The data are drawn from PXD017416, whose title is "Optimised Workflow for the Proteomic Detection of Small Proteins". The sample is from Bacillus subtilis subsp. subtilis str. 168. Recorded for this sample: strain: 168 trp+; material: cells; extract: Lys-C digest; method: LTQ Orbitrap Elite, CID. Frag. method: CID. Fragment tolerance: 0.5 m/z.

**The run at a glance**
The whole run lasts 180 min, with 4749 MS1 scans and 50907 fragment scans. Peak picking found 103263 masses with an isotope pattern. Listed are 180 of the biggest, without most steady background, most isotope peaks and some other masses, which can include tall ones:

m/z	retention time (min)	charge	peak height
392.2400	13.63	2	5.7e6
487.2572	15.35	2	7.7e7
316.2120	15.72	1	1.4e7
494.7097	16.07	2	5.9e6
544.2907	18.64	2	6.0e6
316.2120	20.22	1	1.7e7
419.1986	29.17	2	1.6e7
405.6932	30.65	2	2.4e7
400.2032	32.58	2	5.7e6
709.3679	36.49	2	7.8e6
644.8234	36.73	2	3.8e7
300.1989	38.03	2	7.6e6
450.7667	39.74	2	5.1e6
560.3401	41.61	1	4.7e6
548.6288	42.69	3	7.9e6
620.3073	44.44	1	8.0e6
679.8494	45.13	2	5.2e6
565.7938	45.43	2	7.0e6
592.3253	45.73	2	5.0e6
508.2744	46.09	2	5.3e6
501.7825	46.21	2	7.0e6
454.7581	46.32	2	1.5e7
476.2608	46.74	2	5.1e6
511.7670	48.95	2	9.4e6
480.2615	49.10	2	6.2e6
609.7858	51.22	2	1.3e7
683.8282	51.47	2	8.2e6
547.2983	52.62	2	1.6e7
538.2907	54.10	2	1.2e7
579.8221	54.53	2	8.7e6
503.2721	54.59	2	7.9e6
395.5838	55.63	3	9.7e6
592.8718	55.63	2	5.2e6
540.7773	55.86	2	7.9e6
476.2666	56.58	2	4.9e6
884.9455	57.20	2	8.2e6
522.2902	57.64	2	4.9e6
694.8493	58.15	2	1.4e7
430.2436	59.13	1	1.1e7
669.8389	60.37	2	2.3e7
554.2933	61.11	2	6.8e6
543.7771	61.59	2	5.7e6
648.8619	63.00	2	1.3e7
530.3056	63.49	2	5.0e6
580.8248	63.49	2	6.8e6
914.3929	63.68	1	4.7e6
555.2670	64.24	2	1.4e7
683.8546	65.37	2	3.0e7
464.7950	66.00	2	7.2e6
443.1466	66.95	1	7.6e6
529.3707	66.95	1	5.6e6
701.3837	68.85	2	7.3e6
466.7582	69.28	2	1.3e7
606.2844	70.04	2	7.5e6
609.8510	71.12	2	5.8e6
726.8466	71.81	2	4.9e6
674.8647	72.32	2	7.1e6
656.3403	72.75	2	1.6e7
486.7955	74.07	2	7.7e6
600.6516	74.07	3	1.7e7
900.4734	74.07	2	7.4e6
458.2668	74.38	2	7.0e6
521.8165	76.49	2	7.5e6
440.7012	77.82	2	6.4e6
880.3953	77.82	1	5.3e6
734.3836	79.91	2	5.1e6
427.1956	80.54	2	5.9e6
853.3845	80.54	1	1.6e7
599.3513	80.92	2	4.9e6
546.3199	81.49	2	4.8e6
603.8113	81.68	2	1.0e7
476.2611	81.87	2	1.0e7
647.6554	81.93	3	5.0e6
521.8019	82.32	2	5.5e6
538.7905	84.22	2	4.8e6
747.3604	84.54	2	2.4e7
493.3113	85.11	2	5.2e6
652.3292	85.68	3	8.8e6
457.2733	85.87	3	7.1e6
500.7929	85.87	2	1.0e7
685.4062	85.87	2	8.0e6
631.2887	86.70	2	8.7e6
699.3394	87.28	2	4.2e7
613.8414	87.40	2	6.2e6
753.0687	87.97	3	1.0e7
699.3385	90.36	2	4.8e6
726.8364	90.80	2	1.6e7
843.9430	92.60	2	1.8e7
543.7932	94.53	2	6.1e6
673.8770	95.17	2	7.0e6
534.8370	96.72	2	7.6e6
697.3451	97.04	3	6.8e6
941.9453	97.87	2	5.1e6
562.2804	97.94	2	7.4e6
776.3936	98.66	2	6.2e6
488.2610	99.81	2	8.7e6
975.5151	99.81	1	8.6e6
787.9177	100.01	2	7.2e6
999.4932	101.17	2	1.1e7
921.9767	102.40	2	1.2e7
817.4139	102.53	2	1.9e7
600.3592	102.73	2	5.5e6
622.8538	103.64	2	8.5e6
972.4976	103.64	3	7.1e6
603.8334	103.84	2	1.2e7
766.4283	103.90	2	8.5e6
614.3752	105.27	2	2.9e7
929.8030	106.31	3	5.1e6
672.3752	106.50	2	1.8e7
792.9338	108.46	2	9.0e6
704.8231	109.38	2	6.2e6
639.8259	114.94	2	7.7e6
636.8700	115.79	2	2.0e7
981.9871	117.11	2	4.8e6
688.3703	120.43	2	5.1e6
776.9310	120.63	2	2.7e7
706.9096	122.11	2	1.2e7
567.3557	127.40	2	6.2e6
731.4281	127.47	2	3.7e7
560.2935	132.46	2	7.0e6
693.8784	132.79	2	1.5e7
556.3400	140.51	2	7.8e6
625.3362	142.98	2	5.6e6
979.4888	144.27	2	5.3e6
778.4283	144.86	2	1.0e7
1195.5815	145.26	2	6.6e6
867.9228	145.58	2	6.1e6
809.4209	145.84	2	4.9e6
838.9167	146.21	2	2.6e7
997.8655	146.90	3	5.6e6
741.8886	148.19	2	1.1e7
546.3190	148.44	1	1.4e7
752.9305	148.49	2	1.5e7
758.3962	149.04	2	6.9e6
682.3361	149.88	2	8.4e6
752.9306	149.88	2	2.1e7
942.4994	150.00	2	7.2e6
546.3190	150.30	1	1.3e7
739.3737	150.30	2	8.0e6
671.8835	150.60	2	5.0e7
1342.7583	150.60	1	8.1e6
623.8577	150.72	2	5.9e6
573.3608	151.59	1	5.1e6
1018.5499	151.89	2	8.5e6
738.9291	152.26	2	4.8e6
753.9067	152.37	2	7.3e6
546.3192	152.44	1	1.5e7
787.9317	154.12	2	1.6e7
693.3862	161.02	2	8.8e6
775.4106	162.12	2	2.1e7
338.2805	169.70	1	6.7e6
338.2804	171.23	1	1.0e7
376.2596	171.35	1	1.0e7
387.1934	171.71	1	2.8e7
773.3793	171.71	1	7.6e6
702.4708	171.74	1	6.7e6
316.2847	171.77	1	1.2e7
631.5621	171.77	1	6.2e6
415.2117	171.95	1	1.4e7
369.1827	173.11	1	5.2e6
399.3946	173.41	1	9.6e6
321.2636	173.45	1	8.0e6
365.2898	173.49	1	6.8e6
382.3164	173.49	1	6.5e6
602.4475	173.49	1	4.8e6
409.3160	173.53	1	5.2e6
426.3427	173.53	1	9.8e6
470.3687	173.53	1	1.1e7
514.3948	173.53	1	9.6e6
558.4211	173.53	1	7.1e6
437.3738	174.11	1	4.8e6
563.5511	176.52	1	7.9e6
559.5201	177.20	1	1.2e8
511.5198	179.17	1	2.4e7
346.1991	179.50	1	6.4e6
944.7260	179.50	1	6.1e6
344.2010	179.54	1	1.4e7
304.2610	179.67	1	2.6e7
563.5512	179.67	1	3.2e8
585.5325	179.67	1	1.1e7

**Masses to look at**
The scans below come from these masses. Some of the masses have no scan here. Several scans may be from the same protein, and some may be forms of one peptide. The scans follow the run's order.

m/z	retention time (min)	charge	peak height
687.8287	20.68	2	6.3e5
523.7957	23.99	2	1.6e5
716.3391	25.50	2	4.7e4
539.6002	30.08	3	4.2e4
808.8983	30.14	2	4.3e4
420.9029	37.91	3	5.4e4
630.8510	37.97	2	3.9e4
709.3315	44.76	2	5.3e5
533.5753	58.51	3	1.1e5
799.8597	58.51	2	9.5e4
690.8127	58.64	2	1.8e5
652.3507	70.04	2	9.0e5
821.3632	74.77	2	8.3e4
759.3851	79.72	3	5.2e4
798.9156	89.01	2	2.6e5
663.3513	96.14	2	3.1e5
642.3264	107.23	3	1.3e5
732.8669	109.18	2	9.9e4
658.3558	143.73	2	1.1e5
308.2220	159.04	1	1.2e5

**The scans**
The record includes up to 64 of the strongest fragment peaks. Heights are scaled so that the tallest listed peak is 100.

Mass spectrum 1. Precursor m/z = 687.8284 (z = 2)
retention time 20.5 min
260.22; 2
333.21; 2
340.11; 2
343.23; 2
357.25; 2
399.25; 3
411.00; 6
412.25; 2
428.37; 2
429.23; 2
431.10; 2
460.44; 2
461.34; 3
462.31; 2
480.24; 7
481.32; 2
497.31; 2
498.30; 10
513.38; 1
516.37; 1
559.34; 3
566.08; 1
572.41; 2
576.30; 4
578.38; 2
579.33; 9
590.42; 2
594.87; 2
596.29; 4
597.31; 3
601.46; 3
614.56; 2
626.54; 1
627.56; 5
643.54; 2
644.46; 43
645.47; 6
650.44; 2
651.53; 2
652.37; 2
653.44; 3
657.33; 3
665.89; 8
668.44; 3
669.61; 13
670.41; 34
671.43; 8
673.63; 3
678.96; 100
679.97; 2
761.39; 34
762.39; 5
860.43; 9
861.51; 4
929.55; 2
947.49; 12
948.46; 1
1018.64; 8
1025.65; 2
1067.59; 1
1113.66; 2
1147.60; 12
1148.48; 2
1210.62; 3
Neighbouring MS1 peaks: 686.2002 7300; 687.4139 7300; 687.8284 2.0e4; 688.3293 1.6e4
Best candidate: QVEASVANNEADK - 99%
Marked peaks:
260.22; 2 [none]
333.21; 2 [y3+]
340.11; 2 [b3-NH3+]
343.23; 2 [none]
357.25; 2 [b3+]
399.25; 3 [none]
411.00; 6 [none]
412.25; 2 [none]
428.37; 2 [none]
429.23; 2 [none]
431.10; 2 [none]
460.44; 2 [none]
461.34; 3 [none]
462.31; 2 [none]
480.24; 7 [none]
481.32; 2 [none]
497.31; 2 [none]
498.30; 10 [b5-NH3+]
513.38; 1 [none]
516.37; 1 [none]
559.34; 3 [y5-NH3+]
566.08; 1 [none]
572.41; 2 [none]
576.30; 4 [y5+]
578.38; 2 [none]
579.33; 9 [none]
590.42; 2 [none]
594.87; 2 [none]
596.29; 4 [b6-H2O+]
597.31; 3 [none]
601.46; 3 [none]
614.56; 2 [none]
626.54; 1 [none]
627.56; 5 [none]
643.54; 2 [none]
644.46; 43 [none]
645.47; 6 [none]
650.44; 2 [none]
651.53; 2 [none]
652.37; 2 [none]
653.44; 3 [none]
657.33; 3 [none]
665.89; 8 [none]
668.44; 3 [b7-NH3+]
669.61; 13 [none]
670.41; 34 [none]
671.43; 8 [none]
673.63; 3 [none]
678.96; 100 [parent-H2O++]
679.97; 2 [none]
761.39; 34 [y7+]
762.39; 5 [y7+ isotope]
860.43; 9 [y8+]
861.51; 4 [y8+ isotope]
929.55; 2 [none]
947.49; 12 [y9+]
948.46; 1 [y9+ isotope]
1018.64; 8 [y10+]
1025.65; 2 [none]
1067.59; 1 [none]
1113.66; 2 [none]
1147.60; 12 [y11+]
1148.48; 2 [y11+ isotope]
1210.62; 3 [b12-H2O+]

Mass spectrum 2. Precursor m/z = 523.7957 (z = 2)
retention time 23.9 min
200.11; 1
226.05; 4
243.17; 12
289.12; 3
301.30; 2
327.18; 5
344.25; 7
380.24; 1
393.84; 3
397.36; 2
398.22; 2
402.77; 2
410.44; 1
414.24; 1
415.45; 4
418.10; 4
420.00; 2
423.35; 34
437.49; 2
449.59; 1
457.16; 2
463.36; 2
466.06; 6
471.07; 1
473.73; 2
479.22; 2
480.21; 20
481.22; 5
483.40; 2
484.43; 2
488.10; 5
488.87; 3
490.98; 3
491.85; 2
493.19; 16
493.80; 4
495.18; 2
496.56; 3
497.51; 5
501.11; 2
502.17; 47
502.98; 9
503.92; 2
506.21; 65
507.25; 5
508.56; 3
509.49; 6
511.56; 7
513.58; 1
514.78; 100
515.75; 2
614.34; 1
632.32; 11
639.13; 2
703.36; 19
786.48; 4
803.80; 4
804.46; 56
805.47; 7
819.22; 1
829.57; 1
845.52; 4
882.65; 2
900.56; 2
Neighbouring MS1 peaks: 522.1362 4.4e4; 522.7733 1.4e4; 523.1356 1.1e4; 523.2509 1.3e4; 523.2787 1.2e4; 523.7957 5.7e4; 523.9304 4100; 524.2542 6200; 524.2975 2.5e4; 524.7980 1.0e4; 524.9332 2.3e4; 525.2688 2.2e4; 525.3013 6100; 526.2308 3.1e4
Best candidate: AK[+43.0058]TALTEAAK - 55%; [+43.0058]-AKTALTEAAK - 35%
Same sequence; the site is what is uncertain.
Marked peaks (best match):
200.11; 1 [none]
226.05; 4 [b2-NH3+]
243.17; 12 [b2+]
289.12; 3 [y3+]
301.30; 2 [none]
327.18; 5 [b3-NH3+]
344.25; 7 [b3+]
380.24; 1 [none]
393.84; 3 [none]
397.36; 2 [none]
398.22; 2 [none]
402.77; 2 [none]
410.44; 1 [none]
414.24; 1 [none]
415.45; 4 [none]
418.10; 4 [y4+]
420.00; 2 [none]
423.35; 34 [none]
437.49; 2 [none]
449.59; 1 [none]
457.16; 2 [none]
463.36; 2 [none]
466.06; 6 [none]
471.07; 1 [none]
473.73; 2 [none]
479.22; 2 [none]
480.21; 20 [none]
481.22; 5 [none]
483.40; 2 [none]
484.43; 2 [none]
488.10; 5 [none]
488.87; 3 [none]
490.98; 3 [none]
491.85; 2 [none]
493.19; 16 [none]
493.80; 4 [none]
495.18; 2 [none]
496.56; 3 [none]
497.51; 5 [none]
501.11; 2 [none]
502.17; 47 [none]
502.98; 9 [none]
503.92; 2 [none]
506.21; 65 [none]
507.25; 5 [none]
508.56; 3 [none]
509.49; 6 [none]
511.56; 7 [none]
513.58; 1 [none]
514.78; 100 [parent-H2O++]
515.75; 2 [none]
614.34; 1 [none]
632.32; 11 [y6+]
639.13; 2 [none]
703.36; 19 [y7+]
786.48; 4 [y8-H2O+]
803.80; 4 [none]
804.46; 56 [y8+]
805.47; 7 [y8+ isotope]
819.22; 1 [none]
829.57; 1 [none]
845.52; 4 [none]
882.65; 2 [none]
900.56; 2 [none]

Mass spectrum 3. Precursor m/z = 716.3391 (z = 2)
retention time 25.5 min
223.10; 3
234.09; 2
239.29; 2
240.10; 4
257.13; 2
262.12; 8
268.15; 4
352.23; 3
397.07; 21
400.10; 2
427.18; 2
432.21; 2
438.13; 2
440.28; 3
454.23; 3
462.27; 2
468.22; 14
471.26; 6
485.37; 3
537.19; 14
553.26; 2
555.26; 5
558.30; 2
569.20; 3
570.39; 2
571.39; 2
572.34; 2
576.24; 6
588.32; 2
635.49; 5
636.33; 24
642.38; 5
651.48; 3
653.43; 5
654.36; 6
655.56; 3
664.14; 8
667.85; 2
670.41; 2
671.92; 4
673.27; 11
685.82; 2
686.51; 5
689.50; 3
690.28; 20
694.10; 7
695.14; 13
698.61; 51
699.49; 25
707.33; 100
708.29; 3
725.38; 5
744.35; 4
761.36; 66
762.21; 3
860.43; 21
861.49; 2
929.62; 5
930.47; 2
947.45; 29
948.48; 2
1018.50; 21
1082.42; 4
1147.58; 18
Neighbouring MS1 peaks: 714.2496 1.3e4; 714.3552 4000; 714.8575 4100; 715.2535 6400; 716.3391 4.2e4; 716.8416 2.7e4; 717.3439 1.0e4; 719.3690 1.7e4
Best candidate: [+57.0215]-QVEASVANNEADK - 40%; none of these - 60%
Marked peaks:
223.10; 3 [none]
234.09; 2 [none]
239.29; 2 [none]
240.10; 4 [none]
257.13; 2 [a2+]
262.12; 8 [y2+]
268.15; 4 [b2-NH3+]
352.23; 3 [none]
397.07; 21 [b3-NH3+]
400.10; 2 [none]
427.18; 2 [none]
432.21; 2 [none]
438.13; 2 [none]
440.28; 3 [none]
454.23; 3 [none]
462.27; 2 [y4+]
468.22; 14 [b4-NH3+]
471.26; 6 [none]
485.37; 3 [b4+]
537.19; 14 [none]
553.26; 2 [none]
555.26; 5 [b5-NH3+]
558.30; 2 [y5-H2O+]
569.20; 3 [none]
570.39; 2 [none]
571.39; 2 [none]
572.34; 2 [none]
576.24; 6 [y5+]
588.32; 2 [none]
635.49; 5 [none]
636.33; 24 [none]
642.38; 5 [none]
651.48; 3 [none]
653.43; 5 [b6-H2O+]
654.36; 6 [b6-NH3+]
655.56; 3 [b6-NH3+ isotope]
664.14; 8 [none]
667.85; 2 [none]
670.41; 2 [none]
671.92; 4 [none]
673.27; 11 [y6-NH3+]
685.82; 2 [none]
686.51; 5 [none]
689.50; 3 [none]
690.28; 20 [y6+]
694.10; 7 [none]
695.14; 13 [none]
698.61; 51 [none]
699.49; 25 [none]
707.33; 100 [parent-H2O++]
708.29; 3 [none]
725.38; 5 [b7-NH3+]
744.35; 4 [y7-NH3+]
761.36; 66 [y7+]
762.21; 3 [y7+ isotope]
860.43; 21 [y8+]
861.49; 2 [y8+ isotope]
929.62; 5 [none]
930.47; 2 [none]
947.45; 29 [y9+]
948.48; 2 [y9+ isotope]
1018.50; 21 [y10+]
1082.42; 4 [b10-NH3+]
1147.58; 18 [y11+]

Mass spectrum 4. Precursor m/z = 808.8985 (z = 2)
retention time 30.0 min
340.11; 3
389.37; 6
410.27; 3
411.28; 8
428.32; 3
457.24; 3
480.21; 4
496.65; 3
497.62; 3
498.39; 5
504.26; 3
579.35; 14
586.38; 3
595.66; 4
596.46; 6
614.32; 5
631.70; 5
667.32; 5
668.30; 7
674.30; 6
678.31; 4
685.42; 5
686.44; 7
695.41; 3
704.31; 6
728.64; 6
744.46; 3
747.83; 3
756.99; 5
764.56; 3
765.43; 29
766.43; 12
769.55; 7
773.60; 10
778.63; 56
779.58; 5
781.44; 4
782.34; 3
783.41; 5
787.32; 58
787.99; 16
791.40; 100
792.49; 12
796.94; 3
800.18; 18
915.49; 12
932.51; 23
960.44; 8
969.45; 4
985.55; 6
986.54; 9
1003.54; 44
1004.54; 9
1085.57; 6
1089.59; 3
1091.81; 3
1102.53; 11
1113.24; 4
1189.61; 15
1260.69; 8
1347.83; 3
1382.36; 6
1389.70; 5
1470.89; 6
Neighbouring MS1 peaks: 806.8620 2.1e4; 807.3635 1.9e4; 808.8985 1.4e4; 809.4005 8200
Relative to scan 1, the neutral mass is about 242.14 Da heavier. Moved by the same mass: scan 1's y7+ to 1003.54 (y9+ here), y8+ to 1102.53 (y10+ here), y9+ to 1189.61 (y11+ here), y10+ to 1260.69 (y12+ here), y11+ to 1389.70 (y13+ here).
Best candidate: QVEASVANNEADK[+43.0058]AK - 90%
Marked peaks:
340.11; 3 [b3-NH3+]
389.37; 6 [y3+]
410.27; 3 [b4-H2O+]
411.28; 8 [b4-NH3+]
428.32; 3 [b4+]
457.24; 3 [none]
480.21; 4 [none]
496.65; 3 [none]
497.62; 3 [none]
498.39; 5 [b5-NH3+]
504.26; 3 [y4+]
579.35; 14 [none]
586.38; 3 [a6+]
595.66; 4 [none]
596.46; 6 [b6-H2O+]
614.32; 5 [b6+]
631.70; 5 [none]
667.32; 5 [b7-H2O+]
668.30; 7 [b7-NH3+]
674.30; 6 [none]
678.31; 4 [none]
685.42; 5 [b7+]
686.44; 7 [none]
695.41; 3 [y13++]
704.31; 6 [y6+]
728.64; 6 [none]
744.46; 3 [none]
747.83; 3 [none]
756.99; 5 [none]
764.56; 3 [none]
765.43; 29 [none]
766.43; 12 [none]
769.55; 7 [none]
773.60; 10 [none]
778.63; 56 [none]
779.58; 5 [none]
781.44; 4 [b8-H2O+]
782.34; 3 [none]
783.41; 5 [none]
787.32; 58 [none]
787.99; 16 [none]
791.40; 100 [none]
792.49; 12 [none]
796.94; 3 [none]
800.18; 18 [parent-H2O++]
915.49; 12 [y8-NH3+]
932.51; 23 [y8+]
960.44; 8 [none]
969.45; 4 [none]
985.55; 6 [y9-H2O+]
986.54; 9 [y9-NH3+]
1003.54; 44 [y9+]
1004.54; 9 [y9+ isotope]
1085.57; 6 [none]
1089.59; 3 [none]
1091.81; 3 [none]
1102.53; 11 [y10+]
1113.24; 4 [none]
1189.61; 15 [y11+]
1260.69; 8 [y12+]
1347.83; 3 [none]
1382.36; 6 [none]
1389.70; 5 [y13+]
1470.89; 6 [none]

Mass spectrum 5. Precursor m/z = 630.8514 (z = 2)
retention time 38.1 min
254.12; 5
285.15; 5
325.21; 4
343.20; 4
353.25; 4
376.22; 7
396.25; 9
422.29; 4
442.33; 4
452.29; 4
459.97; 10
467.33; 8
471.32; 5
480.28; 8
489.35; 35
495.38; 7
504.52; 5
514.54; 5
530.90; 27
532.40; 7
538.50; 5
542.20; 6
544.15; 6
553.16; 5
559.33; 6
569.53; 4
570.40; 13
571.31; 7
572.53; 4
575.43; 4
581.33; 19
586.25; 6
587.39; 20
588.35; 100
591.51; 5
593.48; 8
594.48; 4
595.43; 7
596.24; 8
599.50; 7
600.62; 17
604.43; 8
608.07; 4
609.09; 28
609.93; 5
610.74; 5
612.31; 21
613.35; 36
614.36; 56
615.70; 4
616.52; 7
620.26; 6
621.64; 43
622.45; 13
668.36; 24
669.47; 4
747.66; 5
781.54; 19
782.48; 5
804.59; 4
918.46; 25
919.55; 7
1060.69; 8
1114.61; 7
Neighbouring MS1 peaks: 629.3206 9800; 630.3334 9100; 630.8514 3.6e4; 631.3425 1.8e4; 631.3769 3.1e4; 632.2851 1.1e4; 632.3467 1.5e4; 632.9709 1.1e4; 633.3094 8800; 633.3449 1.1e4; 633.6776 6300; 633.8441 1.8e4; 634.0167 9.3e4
Best candidate: VTAAHISTYGIK - 99%
Marked peaks:
254.12; 5 [b3-H2O+]
285.15; 5 [none]
325.21; 4 [b4-H2O+]
343.20; 4 [b4+]
353.25; 4 [none]
376.22; 7 [none]
396.25; 9 [none]
422.29; 4 [none]
442.33; 4 [none]
452.29; 4 [a5+]
459.97; 10 [y8++]
467.33; 8 [none]
471.32; 5 [none]
480.28; 8 [b5+ or y4+]
489.35; 35 [none]
495.38; 7 [none]
504.52; 5 [none]
514.54; 5 [none]
530.90; 27 [y10++]
532.40; 7 [none]
538.50; 5 [none]
542.20; 6 [none]
544.15; 6 [none]
553.16; 5 [none]
559.33; 6 [none]
569.53; 4 [none]
570.40; 13 [none]
571.31; 7 [none]
572.53; 4 [none]
575.43; 4 [b6-H2O+]
581.33; 19 [y5+]
586.25; 6 [none]
587.39; 20 [none]
588.35; 100 [none]
591.51; 5 [none]
593.48; 8 [b6+]
594.48; 4 [b6+ isotope]
595.43; 7 [none]
596.24; 8 [none]
599.50; 7 [none]
600.62; 17 [none]
604.43; 8 [none]
608.07; 4 [none]
609.09; 28 [none]
609.93; 5 [none]
610.74; 5 [none]
612.31; 21 [none]
613.35; 36 [none]
614.36; 56 [none]
615.70; 4 [none]
616.52; 7 [none]
620.26; 6 [none]
621.64; 43 [parent-H2O++]
622.45; 13 [none]
668.36; 24 [y6+]
669.47; 4 [y6+ isotope]
747.66; 5 [none]
781.54; 19 [y7+ or b8+]
782.48; 5 [none]
804.59; 4 [none]
918.46; 25 [y8+]
919.55; 7 [y8+ isotope]
1060.69; 8 [y10+]
1114.61; 7 [b11+]

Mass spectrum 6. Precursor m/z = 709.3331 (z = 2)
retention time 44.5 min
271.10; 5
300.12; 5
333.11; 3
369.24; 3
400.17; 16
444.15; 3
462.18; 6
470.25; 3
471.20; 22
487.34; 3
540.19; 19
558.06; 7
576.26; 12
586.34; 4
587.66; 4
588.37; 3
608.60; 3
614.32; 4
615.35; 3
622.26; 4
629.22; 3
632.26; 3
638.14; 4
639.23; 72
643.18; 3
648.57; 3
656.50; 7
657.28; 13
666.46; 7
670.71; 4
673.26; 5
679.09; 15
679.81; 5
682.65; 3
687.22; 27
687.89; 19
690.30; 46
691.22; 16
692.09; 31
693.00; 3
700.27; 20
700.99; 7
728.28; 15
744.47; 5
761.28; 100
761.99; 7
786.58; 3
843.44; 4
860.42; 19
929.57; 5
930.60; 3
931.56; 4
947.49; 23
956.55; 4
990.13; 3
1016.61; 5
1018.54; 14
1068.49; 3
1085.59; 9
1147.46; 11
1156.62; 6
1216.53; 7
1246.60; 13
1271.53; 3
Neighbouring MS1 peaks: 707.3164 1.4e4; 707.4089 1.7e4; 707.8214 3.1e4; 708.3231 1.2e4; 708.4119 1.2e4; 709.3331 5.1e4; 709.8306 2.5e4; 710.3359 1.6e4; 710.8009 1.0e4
Compared with scan 1, this peptide measures about 43.01 Da heavier. Shared peaks include scan 1's y3+, y5+, y7+, y8+, y9+, y10+ and y11+. Moved by the same mass: scan 1's b3+ to 400.17.
Best candidate: [+43.0058]-QVEASVANNEADK - 90%
Marked peaks:
271.10; 5 [b2+]
300.12; 5 [none]
333.11; 3 [y3+]
369.24; 3 [none]
400.17; 16 [b3+]
444.15; 3 [y4-H2O+]
462.18; 6 [y4+]
470.25; 3 [none]
471.20; 22 [b4+]
487.34; 3 [none]
540.19; 19 [b5-H2O+]
558.06; 7 [none]
576.26; 12 [y5+]
586.34; 4 [none]
587.66; 4 [none]
588.37; 3 [none]
608.60; 3 [none]
614.32; 4 [none]
615.35; 3 [none]
622.26; 4 [none]
629.22; 3 [none]
632.26; 3 [none]
638.14; 4 [none]
639.23; 72 [b6-H2O+]
643.18; 3 [none]
648.57; 3 [none]
656.50; 7 [none]
657.28; 13 [b6+]
666.46; 7 [none]
670.71; 4 [none]
673.26; 5 [y6-NH3+]
679.09; 15 [none]
679.81; 5 [none]
682.65; 3 [none]
687.22; 27 [none]
687.89; 19 [none]
690.30; 46 [y6+]
691.22; 16 [y6+ isotope]
692.09; 31 [none]
693.00; 3 [none]
700.27; 20 [parent-H2O++]
700.99; 7 [none]
728.28; 15 [b7+]
744.47; 5 [none]
761.28; 100 [y7+]
761.99; 7 [none]
786.58; 3 [none]
843.44; 4 [y8-NH3+]
860.42; 19 [y8+]
929.57; 5 [none]
930.60; 3 [none]
931.56; 4 [none]
947.49; 23 [y9+]
956.55; 4 [b9+]
990.13; 3 [none]
1016.61; 5 [none]
1018.54; 14 [y10+]
1068.49; 3 [b10-NH3+]
1085.59; 9 [b10+]
1147.46; 11 [y11+]
1156.62; 6 [b11+]
1216.53; 7 [none]
1246.60; 13 [y12+]
1271.53; 3 [b12+]

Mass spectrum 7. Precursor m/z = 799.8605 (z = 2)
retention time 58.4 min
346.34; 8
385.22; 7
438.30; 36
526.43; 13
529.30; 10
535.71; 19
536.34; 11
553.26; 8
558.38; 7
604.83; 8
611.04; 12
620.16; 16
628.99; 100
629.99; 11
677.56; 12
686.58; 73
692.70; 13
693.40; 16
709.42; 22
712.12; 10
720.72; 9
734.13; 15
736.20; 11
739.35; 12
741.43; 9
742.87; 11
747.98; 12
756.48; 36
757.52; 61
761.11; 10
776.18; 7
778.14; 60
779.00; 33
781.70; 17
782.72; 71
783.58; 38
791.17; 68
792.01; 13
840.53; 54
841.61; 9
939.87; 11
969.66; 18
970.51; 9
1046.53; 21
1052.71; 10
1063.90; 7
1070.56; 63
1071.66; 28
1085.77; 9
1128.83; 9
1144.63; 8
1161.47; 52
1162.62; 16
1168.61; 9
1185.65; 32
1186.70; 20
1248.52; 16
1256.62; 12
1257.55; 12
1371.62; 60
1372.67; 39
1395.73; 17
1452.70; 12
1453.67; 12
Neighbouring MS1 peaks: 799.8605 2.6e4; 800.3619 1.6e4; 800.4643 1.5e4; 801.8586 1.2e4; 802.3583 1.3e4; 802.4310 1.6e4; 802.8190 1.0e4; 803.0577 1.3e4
Best candidate: NIDADTEMRDSFGK - 99%
Marked peaks:
346.34; 8 [none]
385.22; 7 [none]
438.30; 36 [y4+]
526.43; 13 [none]
529.30; 10 [b5+]
535.71; 19 [none]
536.34; 11 [none]
553.26; 8 [y5+]
558.38; 7 [none]
604.83; 8 [none]
611.04; 12 [none]
620.16; 16 [none]
628.99; 100 [y11++]
629.99; 11 [none]
677.56; 12 [none]
686.58; 73 [y12++]
692.70; 13 [none]
693.40; 16 [none]
709.42; 22 [y6+]
712.12; 10 [none]
720.72; 9 [none]
734.13; 15 [none]
736.20; 11 [none]
739.35; 12 [none]
741.43; 9 [b7-H2O+]
742.87; 11 [y13++]
747.98; 12 [none]
756.48; 36 [none]
757.52; 61 [none]
761.11; 10 [none]
776.18; 7 [none]
778.14; 60 [none]
779.00; 33 [none]
781.70; 17 [none]
782.72; 71 [none]
783.58; 38 [none]
791.17; 68 [parent-H2O++]
792.01; 13 [none]
840.53; 54 [y7+]
841.61; 9 [y7+ isotope]
939.87; 11 [none]
969.66; 18 [y8+]
970.51; 9 [y8+ isotope]
1046.53; 21 [b9+]
1052.71; 10 [none]
1063.90; 7 [none]
1070.56; 63 [y9+]
1071.66; 28 [y9+ isotope]
1085.77; 9 [none]
1128.83; 9 [none]
1144.63; 8 [b10-NH3+]
1161.47; 52 [b10+]
1162.62; 16 [b10+ isotope]
1168.61; 9 [none]
1185.65; 32 [y10+]
1186.70; 20 [y10+ isotope]
1248.52; 16 [b11+]
1256.62; 12 [y11+]
1257.55; 12 [y11+ isotope]
1371.62; 60 [y12+]
1372.67; 39 [y12+ isotope]
1395.73; 17 [b12+]
1452.70; 12 [b13+]
1453.67; 12 [b13+ isotope]

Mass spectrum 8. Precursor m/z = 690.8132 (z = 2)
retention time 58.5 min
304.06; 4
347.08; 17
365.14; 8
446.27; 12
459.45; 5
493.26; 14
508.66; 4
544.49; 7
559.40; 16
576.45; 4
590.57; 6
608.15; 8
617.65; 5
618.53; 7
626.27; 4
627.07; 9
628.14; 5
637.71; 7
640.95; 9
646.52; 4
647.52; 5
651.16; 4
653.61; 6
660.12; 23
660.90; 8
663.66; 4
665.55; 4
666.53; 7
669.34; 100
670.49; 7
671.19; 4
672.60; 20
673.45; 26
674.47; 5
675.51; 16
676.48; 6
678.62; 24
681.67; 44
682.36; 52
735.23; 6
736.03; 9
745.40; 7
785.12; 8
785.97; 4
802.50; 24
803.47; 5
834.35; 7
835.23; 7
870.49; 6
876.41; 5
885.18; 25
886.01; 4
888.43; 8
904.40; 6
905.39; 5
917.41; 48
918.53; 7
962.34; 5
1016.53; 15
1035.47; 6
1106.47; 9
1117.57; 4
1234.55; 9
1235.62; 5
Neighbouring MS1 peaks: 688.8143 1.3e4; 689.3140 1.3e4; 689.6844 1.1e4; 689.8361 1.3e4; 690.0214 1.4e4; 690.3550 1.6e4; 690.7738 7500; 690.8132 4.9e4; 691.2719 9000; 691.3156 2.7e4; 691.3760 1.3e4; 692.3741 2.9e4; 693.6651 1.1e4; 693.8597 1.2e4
Best candidate: [+43.0058]-GYTVDGHDFAQK - 80%; none of these - 20%
Marked peaks:
304.06; 4 [none]
347.08; 17 [b3-H2O+]
365.14; 8 [b3+]
446.27; 12 [b4-H2O+]
459.45; 5 [none]
493.26; 14 [y4+]
508.66; 4 [none]
544.49; 7 [none]
559.40; 16 [y10++]
576.45; 4 [none]
590.57; 6 [none]
608.15; 8 [none]
617.65; 5 [none]
618.53; 7 [none]
626.27; 4 [none]
627.07; 9 [none]
628.14; 5 [none]
637.71; 7 [none]
640.95; 9 [y11++]
646.52; 4 [none]
647.52; 5 [none]
651.16; 4 [none]
653.61; 6 [none]
660.12; 23 [none]
660.90; 8 [none]
663.66; 4 [none]
665.55; 4 [none]
666.53; 7 [none]
669.34; 100 [none]
670.49; 7 [none]
671.19; 4 [none]
672.60; 20 [none]
673.45; 26 [none]
674.47; 5 [none]
675.51; 16 [none]
676.48; 6 [none]
678.62; 24 [none]
681.67; 44 [parent-H2O++]
682.36; 52 [none]
735.23; 6 [none]
736.03; 9 [none]
745.40; 7 [y6+]
785.12; 8 [none]
785.97; 4 [none]
802.50; 24 [y7+]
803.47; 5 [y7+ isotope]
834.35; 7 [none]
835.23; 7 [none]
870.49; 6 [b8-H2O+]
876.41; 5 [none]
885.18; 25 [none]
886.01; 4 [none]
888.43; 8 [b8+]
904.40; 6 [none]
905.39; 5 [none]
917.41; 48 [y8+]
918.53; 7 [y8+ isotope]
962.34; 5 [none]
1016.53; 15 [y9+]
1035.47; 6 [b9+]
1106.47; 9 [b10+]
1117.57; 4 [y10+]
1234.55; 9 [b11+]
1235.62; 5 [b11+ isotope]

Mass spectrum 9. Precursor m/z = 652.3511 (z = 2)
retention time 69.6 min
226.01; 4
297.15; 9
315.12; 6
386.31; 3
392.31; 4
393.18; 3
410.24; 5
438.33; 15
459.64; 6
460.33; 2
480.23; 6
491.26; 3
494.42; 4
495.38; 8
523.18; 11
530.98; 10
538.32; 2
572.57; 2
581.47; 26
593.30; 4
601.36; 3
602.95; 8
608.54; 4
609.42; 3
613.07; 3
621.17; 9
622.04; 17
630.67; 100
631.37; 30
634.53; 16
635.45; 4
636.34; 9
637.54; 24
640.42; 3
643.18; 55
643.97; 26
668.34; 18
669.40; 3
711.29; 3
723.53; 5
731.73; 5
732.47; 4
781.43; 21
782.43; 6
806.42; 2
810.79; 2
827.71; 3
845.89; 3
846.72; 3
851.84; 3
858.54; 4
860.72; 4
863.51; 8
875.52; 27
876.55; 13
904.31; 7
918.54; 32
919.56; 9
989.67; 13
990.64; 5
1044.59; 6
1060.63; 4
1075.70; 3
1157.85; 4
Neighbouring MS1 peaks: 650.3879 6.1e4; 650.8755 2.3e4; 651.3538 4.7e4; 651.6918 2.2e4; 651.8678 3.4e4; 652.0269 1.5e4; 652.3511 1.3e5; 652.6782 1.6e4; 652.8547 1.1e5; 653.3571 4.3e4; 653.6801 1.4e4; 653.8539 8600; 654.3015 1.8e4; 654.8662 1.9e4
Compared with scan 5, this peptide measures about 43.00 Da heavier. Shared peaks include that scan's y6+, y8+, y10+ and y10++. Shifted by that mass: scan 5's b4+ to 386.31, b6+ to 636.34.
Best candidate: [+43.0058]-VTAAHISTYGIK - 60%; none of these - 40%
Marked peaks:
226.01; 4 [none]
297.15; 9 [b3-H2O+]
315.12; 6 [b3+]
386.31; 3 [b4+]
392.31; 4 [none]
393.18; 3 [none]
410.24; 5 [none]
438.33; 15 [none]
459.64; 6 [none]
460.33; 2 [none]
480.23; 6 [y4+]
491.26; 3 [none]
494.42; 4 [none]
495.38; 8 [none]
523.18; 11 [b5+]
530.98; 10 [y10++]
538.32; 2 [none]
572.57; 2 [none]
581.47; 26 [y5+ or y11++]
593.30; 4 [none]
601.36; 3 [none]
602.95; 8 [none]
608.54; 4 [none]
609.42; 3 [none]
613.07; 3 [none]
621.17; 9 [none]
622.04; 17 [none]
630.67; 100 [none]
631.37; 30 [none]
634.53; 16 [none]
635.45; 4 [none]
636.34; 9 [b6+]
637.54; 24 [none]
640.42; 3 [none]
643.18; 55 [parent-H2O++]
643.97; 26 [none]
668.34; 18 [y6+]
669.40; 3 [y6+ isotope]
711.29; 3 [none]
723.53; 5 [none]
731.73; 5 [none]
732.47; 4 [none]
781.43; 21 [y7+]
782.43; 6 [y7+ isotope]
806.42; 2 [b8-H2O+]
810.79; 2 [none]
827.71; 3 [none]
845.89; 3 [none]
846.72; 3 [none]
851.84; 3 [none]
858.54; 4 [none]
860.72; 4 [none]
863.51; 8 [none]
875.52; 27 [none]
876.55; 13 [none]
904.31; 7 [none]
918.54; 32 [y8+]
919.56; 9 [y8+ isotope]
989.67; 13 [y9+]
990.64; 5 [y9+ isotope]
1044.59; 6 [b10+]
1060.63; 4 [y10+]
1075.70; 3 [none]
1157.85; 4 [none]

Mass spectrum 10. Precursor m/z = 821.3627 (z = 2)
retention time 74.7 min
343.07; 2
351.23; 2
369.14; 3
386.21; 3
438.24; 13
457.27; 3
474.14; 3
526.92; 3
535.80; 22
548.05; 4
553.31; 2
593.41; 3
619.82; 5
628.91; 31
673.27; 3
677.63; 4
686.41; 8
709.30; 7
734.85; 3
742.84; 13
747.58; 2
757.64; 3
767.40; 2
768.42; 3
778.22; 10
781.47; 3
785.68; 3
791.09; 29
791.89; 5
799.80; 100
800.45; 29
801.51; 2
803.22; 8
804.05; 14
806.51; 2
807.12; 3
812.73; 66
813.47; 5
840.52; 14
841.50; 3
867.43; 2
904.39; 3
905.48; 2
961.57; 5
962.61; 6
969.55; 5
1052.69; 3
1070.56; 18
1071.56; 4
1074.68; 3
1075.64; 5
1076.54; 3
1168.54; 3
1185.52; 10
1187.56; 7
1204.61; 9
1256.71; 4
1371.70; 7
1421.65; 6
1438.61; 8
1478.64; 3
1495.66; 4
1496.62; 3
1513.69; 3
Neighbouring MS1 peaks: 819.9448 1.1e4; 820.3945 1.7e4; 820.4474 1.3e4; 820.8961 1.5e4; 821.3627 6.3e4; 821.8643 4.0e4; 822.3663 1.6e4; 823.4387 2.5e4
Compared with scan 7, this peptide measures about 43.00 Da heavier. The peaks in common include scan 7's y8+, y9+, y10+, y11+, y11++, y12+, y12++ and y13++. Moved by the same mass: that scan's b10+ to 1204.61, b12+ to 1438.61, b13+ to 1495.66.
Best candidate: [+43.0058]-NIDADTEMRDSFGK - 85%; none of these - 15%
Marked peaks:
343.07; 2 [none]
351.23; 2 [y3+]
369.14; 3 [b3-NH3+]
386.21; 3 [b3+]
438.24; 13 [y4+]
457.27; 3 [b4+]
474.14; 3 [none]
526.92; 3 [none]
535.80; 22 [y9++]
548.05; 4 [none]
553.31; 2 [y5+]
593.41; 3 [y10++]
619.82; 5 [none]
628.91; 31 [y11++]
673.27; 3 [b6+]
677.63; 4 [none]
686.41; 8 [y12++]
709.30; 7 [y6+]
734.85; 3 [none]
742.84; 13 [y13++]
747.58; 2 [none]
757.64; 3 [none]
767.40; 2 [none]
768.42; 3 [none]
778.22; 10 [none]
781.47; 3 [none]
785.68; 3 [none]
791.09; 29 [none]
791.89; 5 [none]
799.80; 100 [none]
800.45; 29 [none]
801.51; 2 [none]
803.22; 8 [none]
804.05; 14 [none]
806.51; 2 [none]
807.12; 3 [none]
812.73; 66 [parent-H2O++]
813.47; 5 [none]
840.52; 14 [y7+]
841.50; 3 [y7+ isotope]
867.43; 2 [none]
904.39; 3 [none]
905.48; 2 [none]
961.57; 5 [none]
962.61; 6 [none]
969.55; 5 [y8+]
1052.69; 3 [none]
1070.56; 18 [y9+]
1071.56; 4 [none]
1074.68; 3 [none]
1075.64; 5 [none]
1076.54; 3 [none]
1168.54; 3 [y10-NH3+]
1185.52; 10 [y10+]
1187.56; 7 [b10-NH3+]
1204.61; 9 [b10+]
1256.71; 4 [y11+]
1371.70; 7 [y12+]
1421.65; 6 [b12-NH3+]
1438.61; 8 [b12+]
1478.64; 3 [b13-NH3+]
1495.66; 4 [b13+]
1496.62; 3 [b13+ isotope]
1513.69; 3 [none]

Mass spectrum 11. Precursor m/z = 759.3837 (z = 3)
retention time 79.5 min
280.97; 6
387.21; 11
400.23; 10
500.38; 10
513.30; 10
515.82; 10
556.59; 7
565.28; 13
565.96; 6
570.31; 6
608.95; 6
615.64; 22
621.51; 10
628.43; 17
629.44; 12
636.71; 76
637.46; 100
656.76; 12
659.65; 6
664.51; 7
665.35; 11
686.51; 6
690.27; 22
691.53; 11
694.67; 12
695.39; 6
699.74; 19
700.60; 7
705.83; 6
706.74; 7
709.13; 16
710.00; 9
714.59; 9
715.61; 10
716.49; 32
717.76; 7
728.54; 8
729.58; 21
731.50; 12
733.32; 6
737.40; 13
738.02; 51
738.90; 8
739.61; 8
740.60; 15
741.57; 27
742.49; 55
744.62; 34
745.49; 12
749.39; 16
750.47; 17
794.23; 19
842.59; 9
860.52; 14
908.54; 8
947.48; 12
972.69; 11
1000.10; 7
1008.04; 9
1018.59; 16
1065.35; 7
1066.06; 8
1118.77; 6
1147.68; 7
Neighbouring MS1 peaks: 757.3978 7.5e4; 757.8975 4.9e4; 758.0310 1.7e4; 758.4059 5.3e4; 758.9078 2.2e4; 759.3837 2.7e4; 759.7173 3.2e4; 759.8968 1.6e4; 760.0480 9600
Against scan 6, this peptide measures about 858.48 Da heavier. The peaks in common include scan 6's y6+, y8+, y9+, y10+ and y11+.
Best candidate: SAMRTAIK[+43.0058]QVEASVANNEADK - 50%; [+43.0058]-SAMRTAIKQVEASVANNEADK - 20%; none of these - 30%
Same sequence; the site is what is uncertain.
Marked peaks (best match):
280.97; 6 [none]
387.21; 11 [none]
400.23; 10 [none]
500.38; 10 [none]
513.30; 10 [none]
515.82; 10 [b9++]
556.59; 7 [b10-H2O++]
565.28; 13 [b10++ or y11-H2O++]
565.96; 6 [none]
570.31; 6 [none]
608.95; 6 [none]
615.64; 22 [none]
621.51; 10 [none]
628.43; 17 [none]
629.44; 12 [none]
636.71; 76 [none]
637.46; 100 [none]
656.76; 12 [none]
659.65; 6 [none]
664.51; 7 [none]
665.35; 11 [b12++]
686.51; 6 [none]
690.27; 22 [y6+]
691.53; 11 [none]
694.67; 12 [none]
695.39; 6 [none]
699.74; 19 [none]
700.60; 7 [none]
705.83; 6 [none]
706.74; 7 [none]
709.13; 16 [b13++]
710.00; 9 [none]
714.59; 9 [none]
715.61; 10 [none]
716.49; 32 [none]
717.76; 7 [none]
728.54; 8 [none]
729.58; 21 [none]
731.50; 12 [b7+]
733.32; 6 [none]
737.40; 13 [none]
738.02; 51 [none]
738.90; 8 [none]
739.61; 8 [none]
740.60; 15 [none]
741.57; 27 [none]
742.49; 55 [none]
744.62; 34 [none]
745.49; 12 [none]
749.39; 16 [none]
750.47; 17 [none]
794.23; 19 [b15++]
842.59; 9 [none]
860.52; 14 [y8+]
908.54; 8 [none]
947.48; 12 [y9+]
972.69; 11 [b18++]
1000.10; 7 [none]
1008.04; 9 [b19++]
1018.59; 16 [y10+]
1065.35; 7 [none]
1066.06; 8 [none]
1118.77; 6 [none]
1147.68; 7 [y11+]

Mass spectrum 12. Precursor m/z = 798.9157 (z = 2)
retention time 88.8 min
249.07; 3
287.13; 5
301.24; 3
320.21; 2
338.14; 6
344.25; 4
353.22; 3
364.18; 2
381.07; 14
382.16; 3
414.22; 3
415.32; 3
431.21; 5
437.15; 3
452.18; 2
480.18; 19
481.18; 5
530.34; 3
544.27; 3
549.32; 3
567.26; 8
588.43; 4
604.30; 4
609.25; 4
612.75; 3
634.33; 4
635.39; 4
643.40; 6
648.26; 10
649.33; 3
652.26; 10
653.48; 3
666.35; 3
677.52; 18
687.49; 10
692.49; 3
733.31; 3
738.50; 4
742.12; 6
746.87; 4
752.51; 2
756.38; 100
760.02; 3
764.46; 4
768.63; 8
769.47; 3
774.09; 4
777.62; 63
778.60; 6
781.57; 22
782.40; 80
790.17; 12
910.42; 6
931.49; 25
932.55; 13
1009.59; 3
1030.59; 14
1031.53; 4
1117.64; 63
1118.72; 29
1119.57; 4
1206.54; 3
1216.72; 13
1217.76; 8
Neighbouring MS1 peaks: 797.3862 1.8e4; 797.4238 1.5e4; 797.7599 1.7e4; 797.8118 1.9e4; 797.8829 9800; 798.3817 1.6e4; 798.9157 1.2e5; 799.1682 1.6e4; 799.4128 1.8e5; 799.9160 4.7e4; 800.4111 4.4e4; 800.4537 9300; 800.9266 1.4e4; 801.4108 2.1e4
Best candidate: [+43.0058]-AEHVSVEDVNTIIK - 85%; none of these - 15%
Marked peaks:
249.07; 3 [none]
287.13; 5 [none]
301.24; 3 [none]
320.21; 2 [none]
338.14; 6 [none]
344.25; 4 [none]
353.22; 3 [a3+]
364.18; 2 [none]
381.07; 14 [b3+]
382.16; 3 [b3+ isotope]
414.22; 3 [none]
415.32; 3 [none]
431.21; 5 [none]
437.15; 3 [none]
452.18; 2 [a4+]
480.18; 19 [b4+]
481.18; 5 [b4+ isotope]
530.34; 3 [none]
544.27; 3 [none]
549.32; 3 [b5-H2O+]
567.26; 8 [b5+]
588.43; 4 [y5+]
604.30; 4 [none]
609.25; 4 [none]
612.75; 3 [none]
634.33; 4 [none]
635.39; 4 [none]
643.40; 6 [none]
648.26; 10 [b6-H2O+]
649.33; 3 [none]
652.26; 10 [none]
653.48; 3 [none]
666.35; 3 [b6+]
677.52; 18 [y12++]
687.49; 10 [y6+]
692.49; 3 [none]
733.31; 3 [none]
738.50; 4 [none]
742.12; 6 [none]
746.87; 4 [none]
752.51; 2 [none]
756.38; 100 [none]
760.02; 3 [none]
764.46; 4 [none]
768.63; 8 [none]
769.47; 3 [none]
774.09; 4 [none]
777.62; 63 [none]
778.60; 6 [none]
781.57; 22 [none]
782.40; 80 [none]
790.17; 12 [parent-H2O++]
910.42; 6 [b8+]
931.49; 25 [y8+]
932.55; 13 [y8+ isotope]
1009.59; 3 [b9+]
1030.59; 14 [y9+]
1031.53; 4 [y9+ isotope]
1117.64; 63 [y10+]
1118.72; 29 [y10+ isotope]
1119.57; 4 [none]
1206.54; 3 [b11-H2O+]
1216.72; 13 [y11+]
1217.76; 8 [y11+ isotope]

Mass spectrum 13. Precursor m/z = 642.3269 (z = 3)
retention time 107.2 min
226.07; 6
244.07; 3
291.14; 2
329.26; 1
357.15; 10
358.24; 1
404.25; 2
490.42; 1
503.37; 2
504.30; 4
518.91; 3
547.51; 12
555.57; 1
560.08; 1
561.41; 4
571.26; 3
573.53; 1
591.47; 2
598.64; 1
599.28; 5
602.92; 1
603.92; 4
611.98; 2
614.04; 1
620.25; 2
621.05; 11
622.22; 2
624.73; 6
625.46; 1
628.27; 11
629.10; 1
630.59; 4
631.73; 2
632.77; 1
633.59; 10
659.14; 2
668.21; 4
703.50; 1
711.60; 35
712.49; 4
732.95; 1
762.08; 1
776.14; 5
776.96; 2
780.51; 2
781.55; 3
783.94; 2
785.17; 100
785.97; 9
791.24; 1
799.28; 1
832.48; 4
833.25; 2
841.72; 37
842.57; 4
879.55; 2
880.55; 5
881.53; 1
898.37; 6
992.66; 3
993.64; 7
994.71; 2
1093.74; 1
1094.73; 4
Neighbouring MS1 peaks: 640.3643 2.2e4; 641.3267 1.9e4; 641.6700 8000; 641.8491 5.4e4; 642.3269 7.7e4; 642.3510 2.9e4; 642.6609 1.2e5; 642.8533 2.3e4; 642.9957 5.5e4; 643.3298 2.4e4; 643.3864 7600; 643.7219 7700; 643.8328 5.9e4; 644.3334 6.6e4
Best candidate: [+43.0058]-SLLFSQLGGAFNHEHPK - 85%; none of these - 15%
Marked peaks:
226.07; 6 [none]
244.07; 3 [none]
291.14; 2 [none]
329.26; 1 [none]
357.15; 10 [b3+]
358.24; 1 [b3+ isotope]
404.25; 2 [none]
490.42; 1 [none]
503.37; 2 [none]
504.30; 4 [b4+]
518.91; 3 [y9++]
547.51; 12 [y10++]
555.57; 1 [none]
560.08; 1 [none]
561.41; 4 [none]
571.26; 3 [none]
573.53; 1 [none]
591.47; 2 [b5+]
598.64; 1 [none]
599.28; 5 [none]
602.92; 1 [none]
603.92; 4 [y11++]
611.98; 2 [none]
614.04; 1 [none]
620.25; 2 [none]
621.05; 11 [none]
622.22; 2 [none]
624.73; 6 [none]
625.46; 1 [none]
628.27; 11 [none]
629.10; 1 [none]
630.59; 4 [none]
631.73; 2 [none]
632.77; 1 [none]
633.59; 10 [none]
659.14; 2 [none]
668.21; 4 [none]
703.50; 1 [none]
711.60; 35 [y13++]
712.49; 4 [none]
732.95; 1 [none]
762.08; 1 [none]
776.14; 5 [none]
776.96; 2 [none]
780.51; 2 [none]
781.55; 3 [none]
783.94; 2 [none]
785.17; 100 [y14++]
785.97; 9 [none]
791.24; 1 [none]
799.28; 1 [none]
832.48; 4 [none]
833.25; 2 [none]
841.72; 37 [y15++ or b15++]
842.57; 4 [none]
879.55; 2 [none]
880.55; 5 [none]
881.53; 1 [none]
898.37; 6 [none]
992.66; 3 [none]
993.64; 7 [none]
994.71; 2 [none]
1093.74; 1 [none]
1094.73; 4 [none]

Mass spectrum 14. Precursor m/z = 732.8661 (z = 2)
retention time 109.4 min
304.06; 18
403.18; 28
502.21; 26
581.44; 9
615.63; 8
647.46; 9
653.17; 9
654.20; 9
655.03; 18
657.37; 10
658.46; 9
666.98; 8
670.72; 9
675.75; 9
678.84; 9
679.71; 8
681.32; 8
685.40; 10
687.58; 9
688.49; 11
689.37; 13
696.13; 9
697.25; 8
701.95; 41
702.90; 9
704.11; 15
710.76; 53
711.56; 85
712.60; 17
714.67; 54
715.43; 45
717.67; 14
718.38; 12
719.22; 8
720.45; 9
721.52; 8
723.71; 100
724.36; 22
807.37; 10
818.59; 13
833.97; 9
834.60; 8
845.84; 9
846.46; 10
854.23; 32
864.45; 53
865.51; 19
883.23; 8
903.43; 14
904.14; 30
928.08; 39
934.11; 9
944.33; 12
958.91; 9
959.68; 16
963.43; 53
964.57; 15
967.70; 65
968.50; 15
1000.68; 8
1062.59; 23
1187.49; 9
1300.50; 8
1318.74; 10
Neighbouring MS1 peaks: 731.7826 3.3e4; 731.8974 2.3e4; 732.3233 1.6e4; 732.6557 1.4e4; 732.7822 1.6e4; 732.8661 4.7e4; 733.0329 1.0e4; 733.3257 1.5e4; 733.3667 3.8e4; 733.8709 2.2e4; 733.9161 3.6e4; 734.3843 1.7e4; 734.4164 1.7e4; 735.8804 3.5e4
Best candidate: [+43.0058]-LFVVVGC[+57.0215]GGDRDK - 85%; none of these - 15%
Marked peaks:
304.06; 18 [b2+]
403.18; 28 [b3+]
502.21; 26 [b4+]
581.44; 9 [y11++]
615.63; 8 [none]
647.46; 9 [y6+]
653.17; 9 [none]
654.20; 9 [none]
655.03; 18 [y12++]
657.37; 10 [none]
658.46; 9 [none]
666.98; 8 [none]
670.72; 9 [none]
675.75; 9 [none]
678.84; 9 [none]
679.71; 8 [none]
681.32; 8 [none]
685.40; 10 [none]
687.58; 9 [none]
688.49; 11 [none]
689.37; 13 [none]
696.13; 9 [none]
697.25; 8 [none]
701.95; 41 [none]
702.90; 9 [none]
704.11; 15 [none]
710.76; 53 [none]
711.56; 85 [none]
712.60; 17 [none]
714.67; 54 [none]
715.43; 45 [none]
717.67; 14 [none]
718.38; 12 [none]
719.22; 8 [none]
720.45; 9 [none]
721.52; 8 [none]
723.71; 100 [parent-H2O++]
724.36; 22 [none]
807.37; 10 [y7+]
818.59; 13 [b7+]
833.97; 9 [none]
834.60; 8 [none]
845.84; 9 [none]
846.46; 10 [none]
854.23; 32 [none]
864.45; 53 [y8+]
865.51; 19 [y8+ isotope]
883.23; 8 [none]
903.43; 14 [none]
904.14; 30 [none]
928.08; 39 [none]
934.11; 9 [none]
944.33; 12 [none]
958.91; 9 [none]
959.68; 16 [none]
963.43; 53 [y9+]
964.57; 15 [y9+ isotope]
967.70; 65 [none]
968.50; 15 [none]
1000.68; 8 [none]
1062.59; 23 [y10+]
1187.49; 9 [none]
1300.50; 8 [b12-H2O+]
1318.74; 10 [b12+]

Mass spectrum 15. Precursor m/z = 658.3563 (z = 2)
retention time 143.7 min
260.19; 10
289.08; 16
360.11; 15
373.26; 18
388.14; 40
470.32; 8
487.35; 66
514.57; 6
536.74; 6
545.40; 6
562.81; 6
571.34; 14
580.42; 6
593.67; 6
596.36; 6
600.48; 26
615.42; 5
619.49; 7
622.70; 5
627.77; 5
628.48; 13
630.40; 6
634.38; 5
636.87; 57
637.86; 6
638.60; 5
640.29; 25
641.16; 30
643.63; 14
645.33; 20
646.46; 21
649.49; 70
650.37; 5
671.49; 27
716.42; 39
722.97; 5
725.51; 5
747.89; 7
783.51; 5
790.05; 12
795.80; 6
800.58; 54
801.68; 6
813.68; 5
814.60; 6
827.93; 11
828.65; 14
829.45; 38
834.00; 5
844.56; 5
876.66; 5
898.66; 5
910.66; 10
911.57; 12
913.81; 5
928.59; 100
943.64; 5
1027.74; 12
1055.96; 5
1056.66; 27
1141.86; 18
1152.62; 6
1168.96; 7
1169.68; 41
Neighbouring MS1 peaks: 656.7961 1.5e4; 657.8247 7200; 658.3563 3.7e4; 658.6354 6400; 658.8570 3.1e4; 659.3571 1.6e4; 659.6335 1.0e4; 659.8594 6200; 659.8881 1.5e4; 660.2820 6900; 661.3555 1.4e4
Best candidate: [+43.0058]-MNVQEALNLLK - 90%
Marked peaks:
260.19; 10 [y2+]
289.08; 16 [b2+]
360.11; 15 [a3+]
373.26; 18 [y3+]
388.14; 40 [b3+]
470.32; 8 [y4-NH3+]
487.35; 66 [y4+]
514.57; 6 [none]
536.74; 6 [none]
545.40; 6 [none]
562.81; 6 [none]
571.34; 14 [y10++]
580.42; 6 [none]
593.67; 6 [none]
596.36; 6 [none]
600.48; 26 [y5+]
615.42; 5 [none]
619.49; 7 [none]
622.70; 5 [none]
627.77; 5 [none]
628.48; 13 [none]
630.40; 6 [none]
634.38; 5 [none]
636.87; 57 [none]
637.86; 6 [none]
638.60; 5 [none]
640.29; 25 [none]
641.16; 30 [none]
643.63; 14 [none]
645.33; 20 [b5+]
646.46; 21 [none]
649.49; 70 [parent-H2O++]
650.37; 5 [none]
671.49; 27 [y6+]
716.42; 39 [b6+]
722.97; 5 [none]
725.51; 5 [none]
747.89; 7 [none]
783.51; 5 [y7-NH3+]
790.05; 12 [none]
795.80; 6 [none]
800.58; 54 [y7+]
801.68; 6 [y7+ isotope]
813.68; 5 [none]
814.60; 6 [none]
827.93; 11 [none]
828.65; 14 [none]
829.45; 38 [b7+]
834.00; 5 [none]
844.56; 5 [none]
876.66; 5 [none]
898.66; 5 [none]
910.66; 10 [y8-H2O+]
911.57; 12 [y8-NH3+]
913.81; 5 [none]
928.59; 100 [y8+]
943.64; 5 [b8+]
1027.74; 12 [y9+]
1055.96; 5 [none]
1056.66; 27 [b9+]
1141.86; 18 [y10+]
1152.62; 6 [b10-NH3+]
1168.96; 7 [none]
1169.68; 41 [b10+]

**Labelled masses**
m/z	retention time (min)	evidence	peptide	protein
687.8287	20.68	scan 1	QVEASVANNEADK	rpsT
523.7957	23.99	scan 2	AK[+43.0058]TALTEAAK (site uncertain)	rpsT
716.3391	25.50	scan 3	[+57.0215]-QVEASVANNEADK (only a guess)	rpsT, if the peptide is right
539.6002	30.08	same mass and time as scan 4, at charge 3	QVEASVANNEADK[+43.0058]AK	rpsT
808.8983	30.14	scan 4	QVEASVANNEADK[+43.0058]AK	rpsT
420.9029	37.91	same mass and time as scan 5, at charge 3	VTAAHISTYGIK	murE
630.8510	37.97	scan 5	VTAAHISTYGIK	murE
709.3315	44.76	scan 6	[+43.0058]-QVEASVANNEADK	rpsT
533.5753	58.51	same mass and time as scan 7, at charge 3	NIDADTEMRDSFGK	floA
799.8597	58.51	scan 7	NIDADTEMRDSFGK	floA
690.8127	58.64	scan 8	[+43.0058]-GYTVDGHDFAQK (uncertain)	murE, if the peptide is right
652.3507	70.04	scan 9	[+43.0058]-VTAAHISTYGIK (uncertain)	murE, if the peptide is right
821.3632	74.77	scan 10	[+43.0058]-NIDADTEMRDSFGK	floA
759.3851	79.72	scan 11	SAMRTAIK[+43.0058]QVEASVANNEADK (uncertain)	rpsT, if the peptide is right
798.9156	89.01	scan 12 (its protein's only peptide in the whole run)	[+43.0058]-AEHVSVEDVNTIIK	yqzD (rests on one peptide)
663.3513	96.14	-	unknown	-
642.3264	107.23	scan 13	[+43.0058]-SLLFSQLGGAFNHEHPK	murE
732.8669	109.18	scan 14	[+43.0058]-LFVVVGC[+57.0215]GGDRDK	murE
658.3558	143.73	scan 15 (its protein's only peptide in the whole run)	[+43.0058]-MNVQEALNLLK	zur (rests on one peptide)
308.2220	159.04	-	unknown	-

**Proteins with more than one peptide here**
- Scans 1, 2, 4 and 6: 3 peptides of Small ribosomal subunit protein bS20 (rpsT, P21477). These scans cover residues 34-56 of its 88 residues. Scans 3 and 11 may belong here too.
- Scans 5, 13 and 14: 3 peptides of UDP-N-acetylmuramoyl-L-alanyl-D-glutamate--2,6-diaminopimelate ligase (murE, Q03523). These scans cover residues 219-235, 252-263 and 374-386 of its 494 residues. Scans 8 and 9 may belong here too.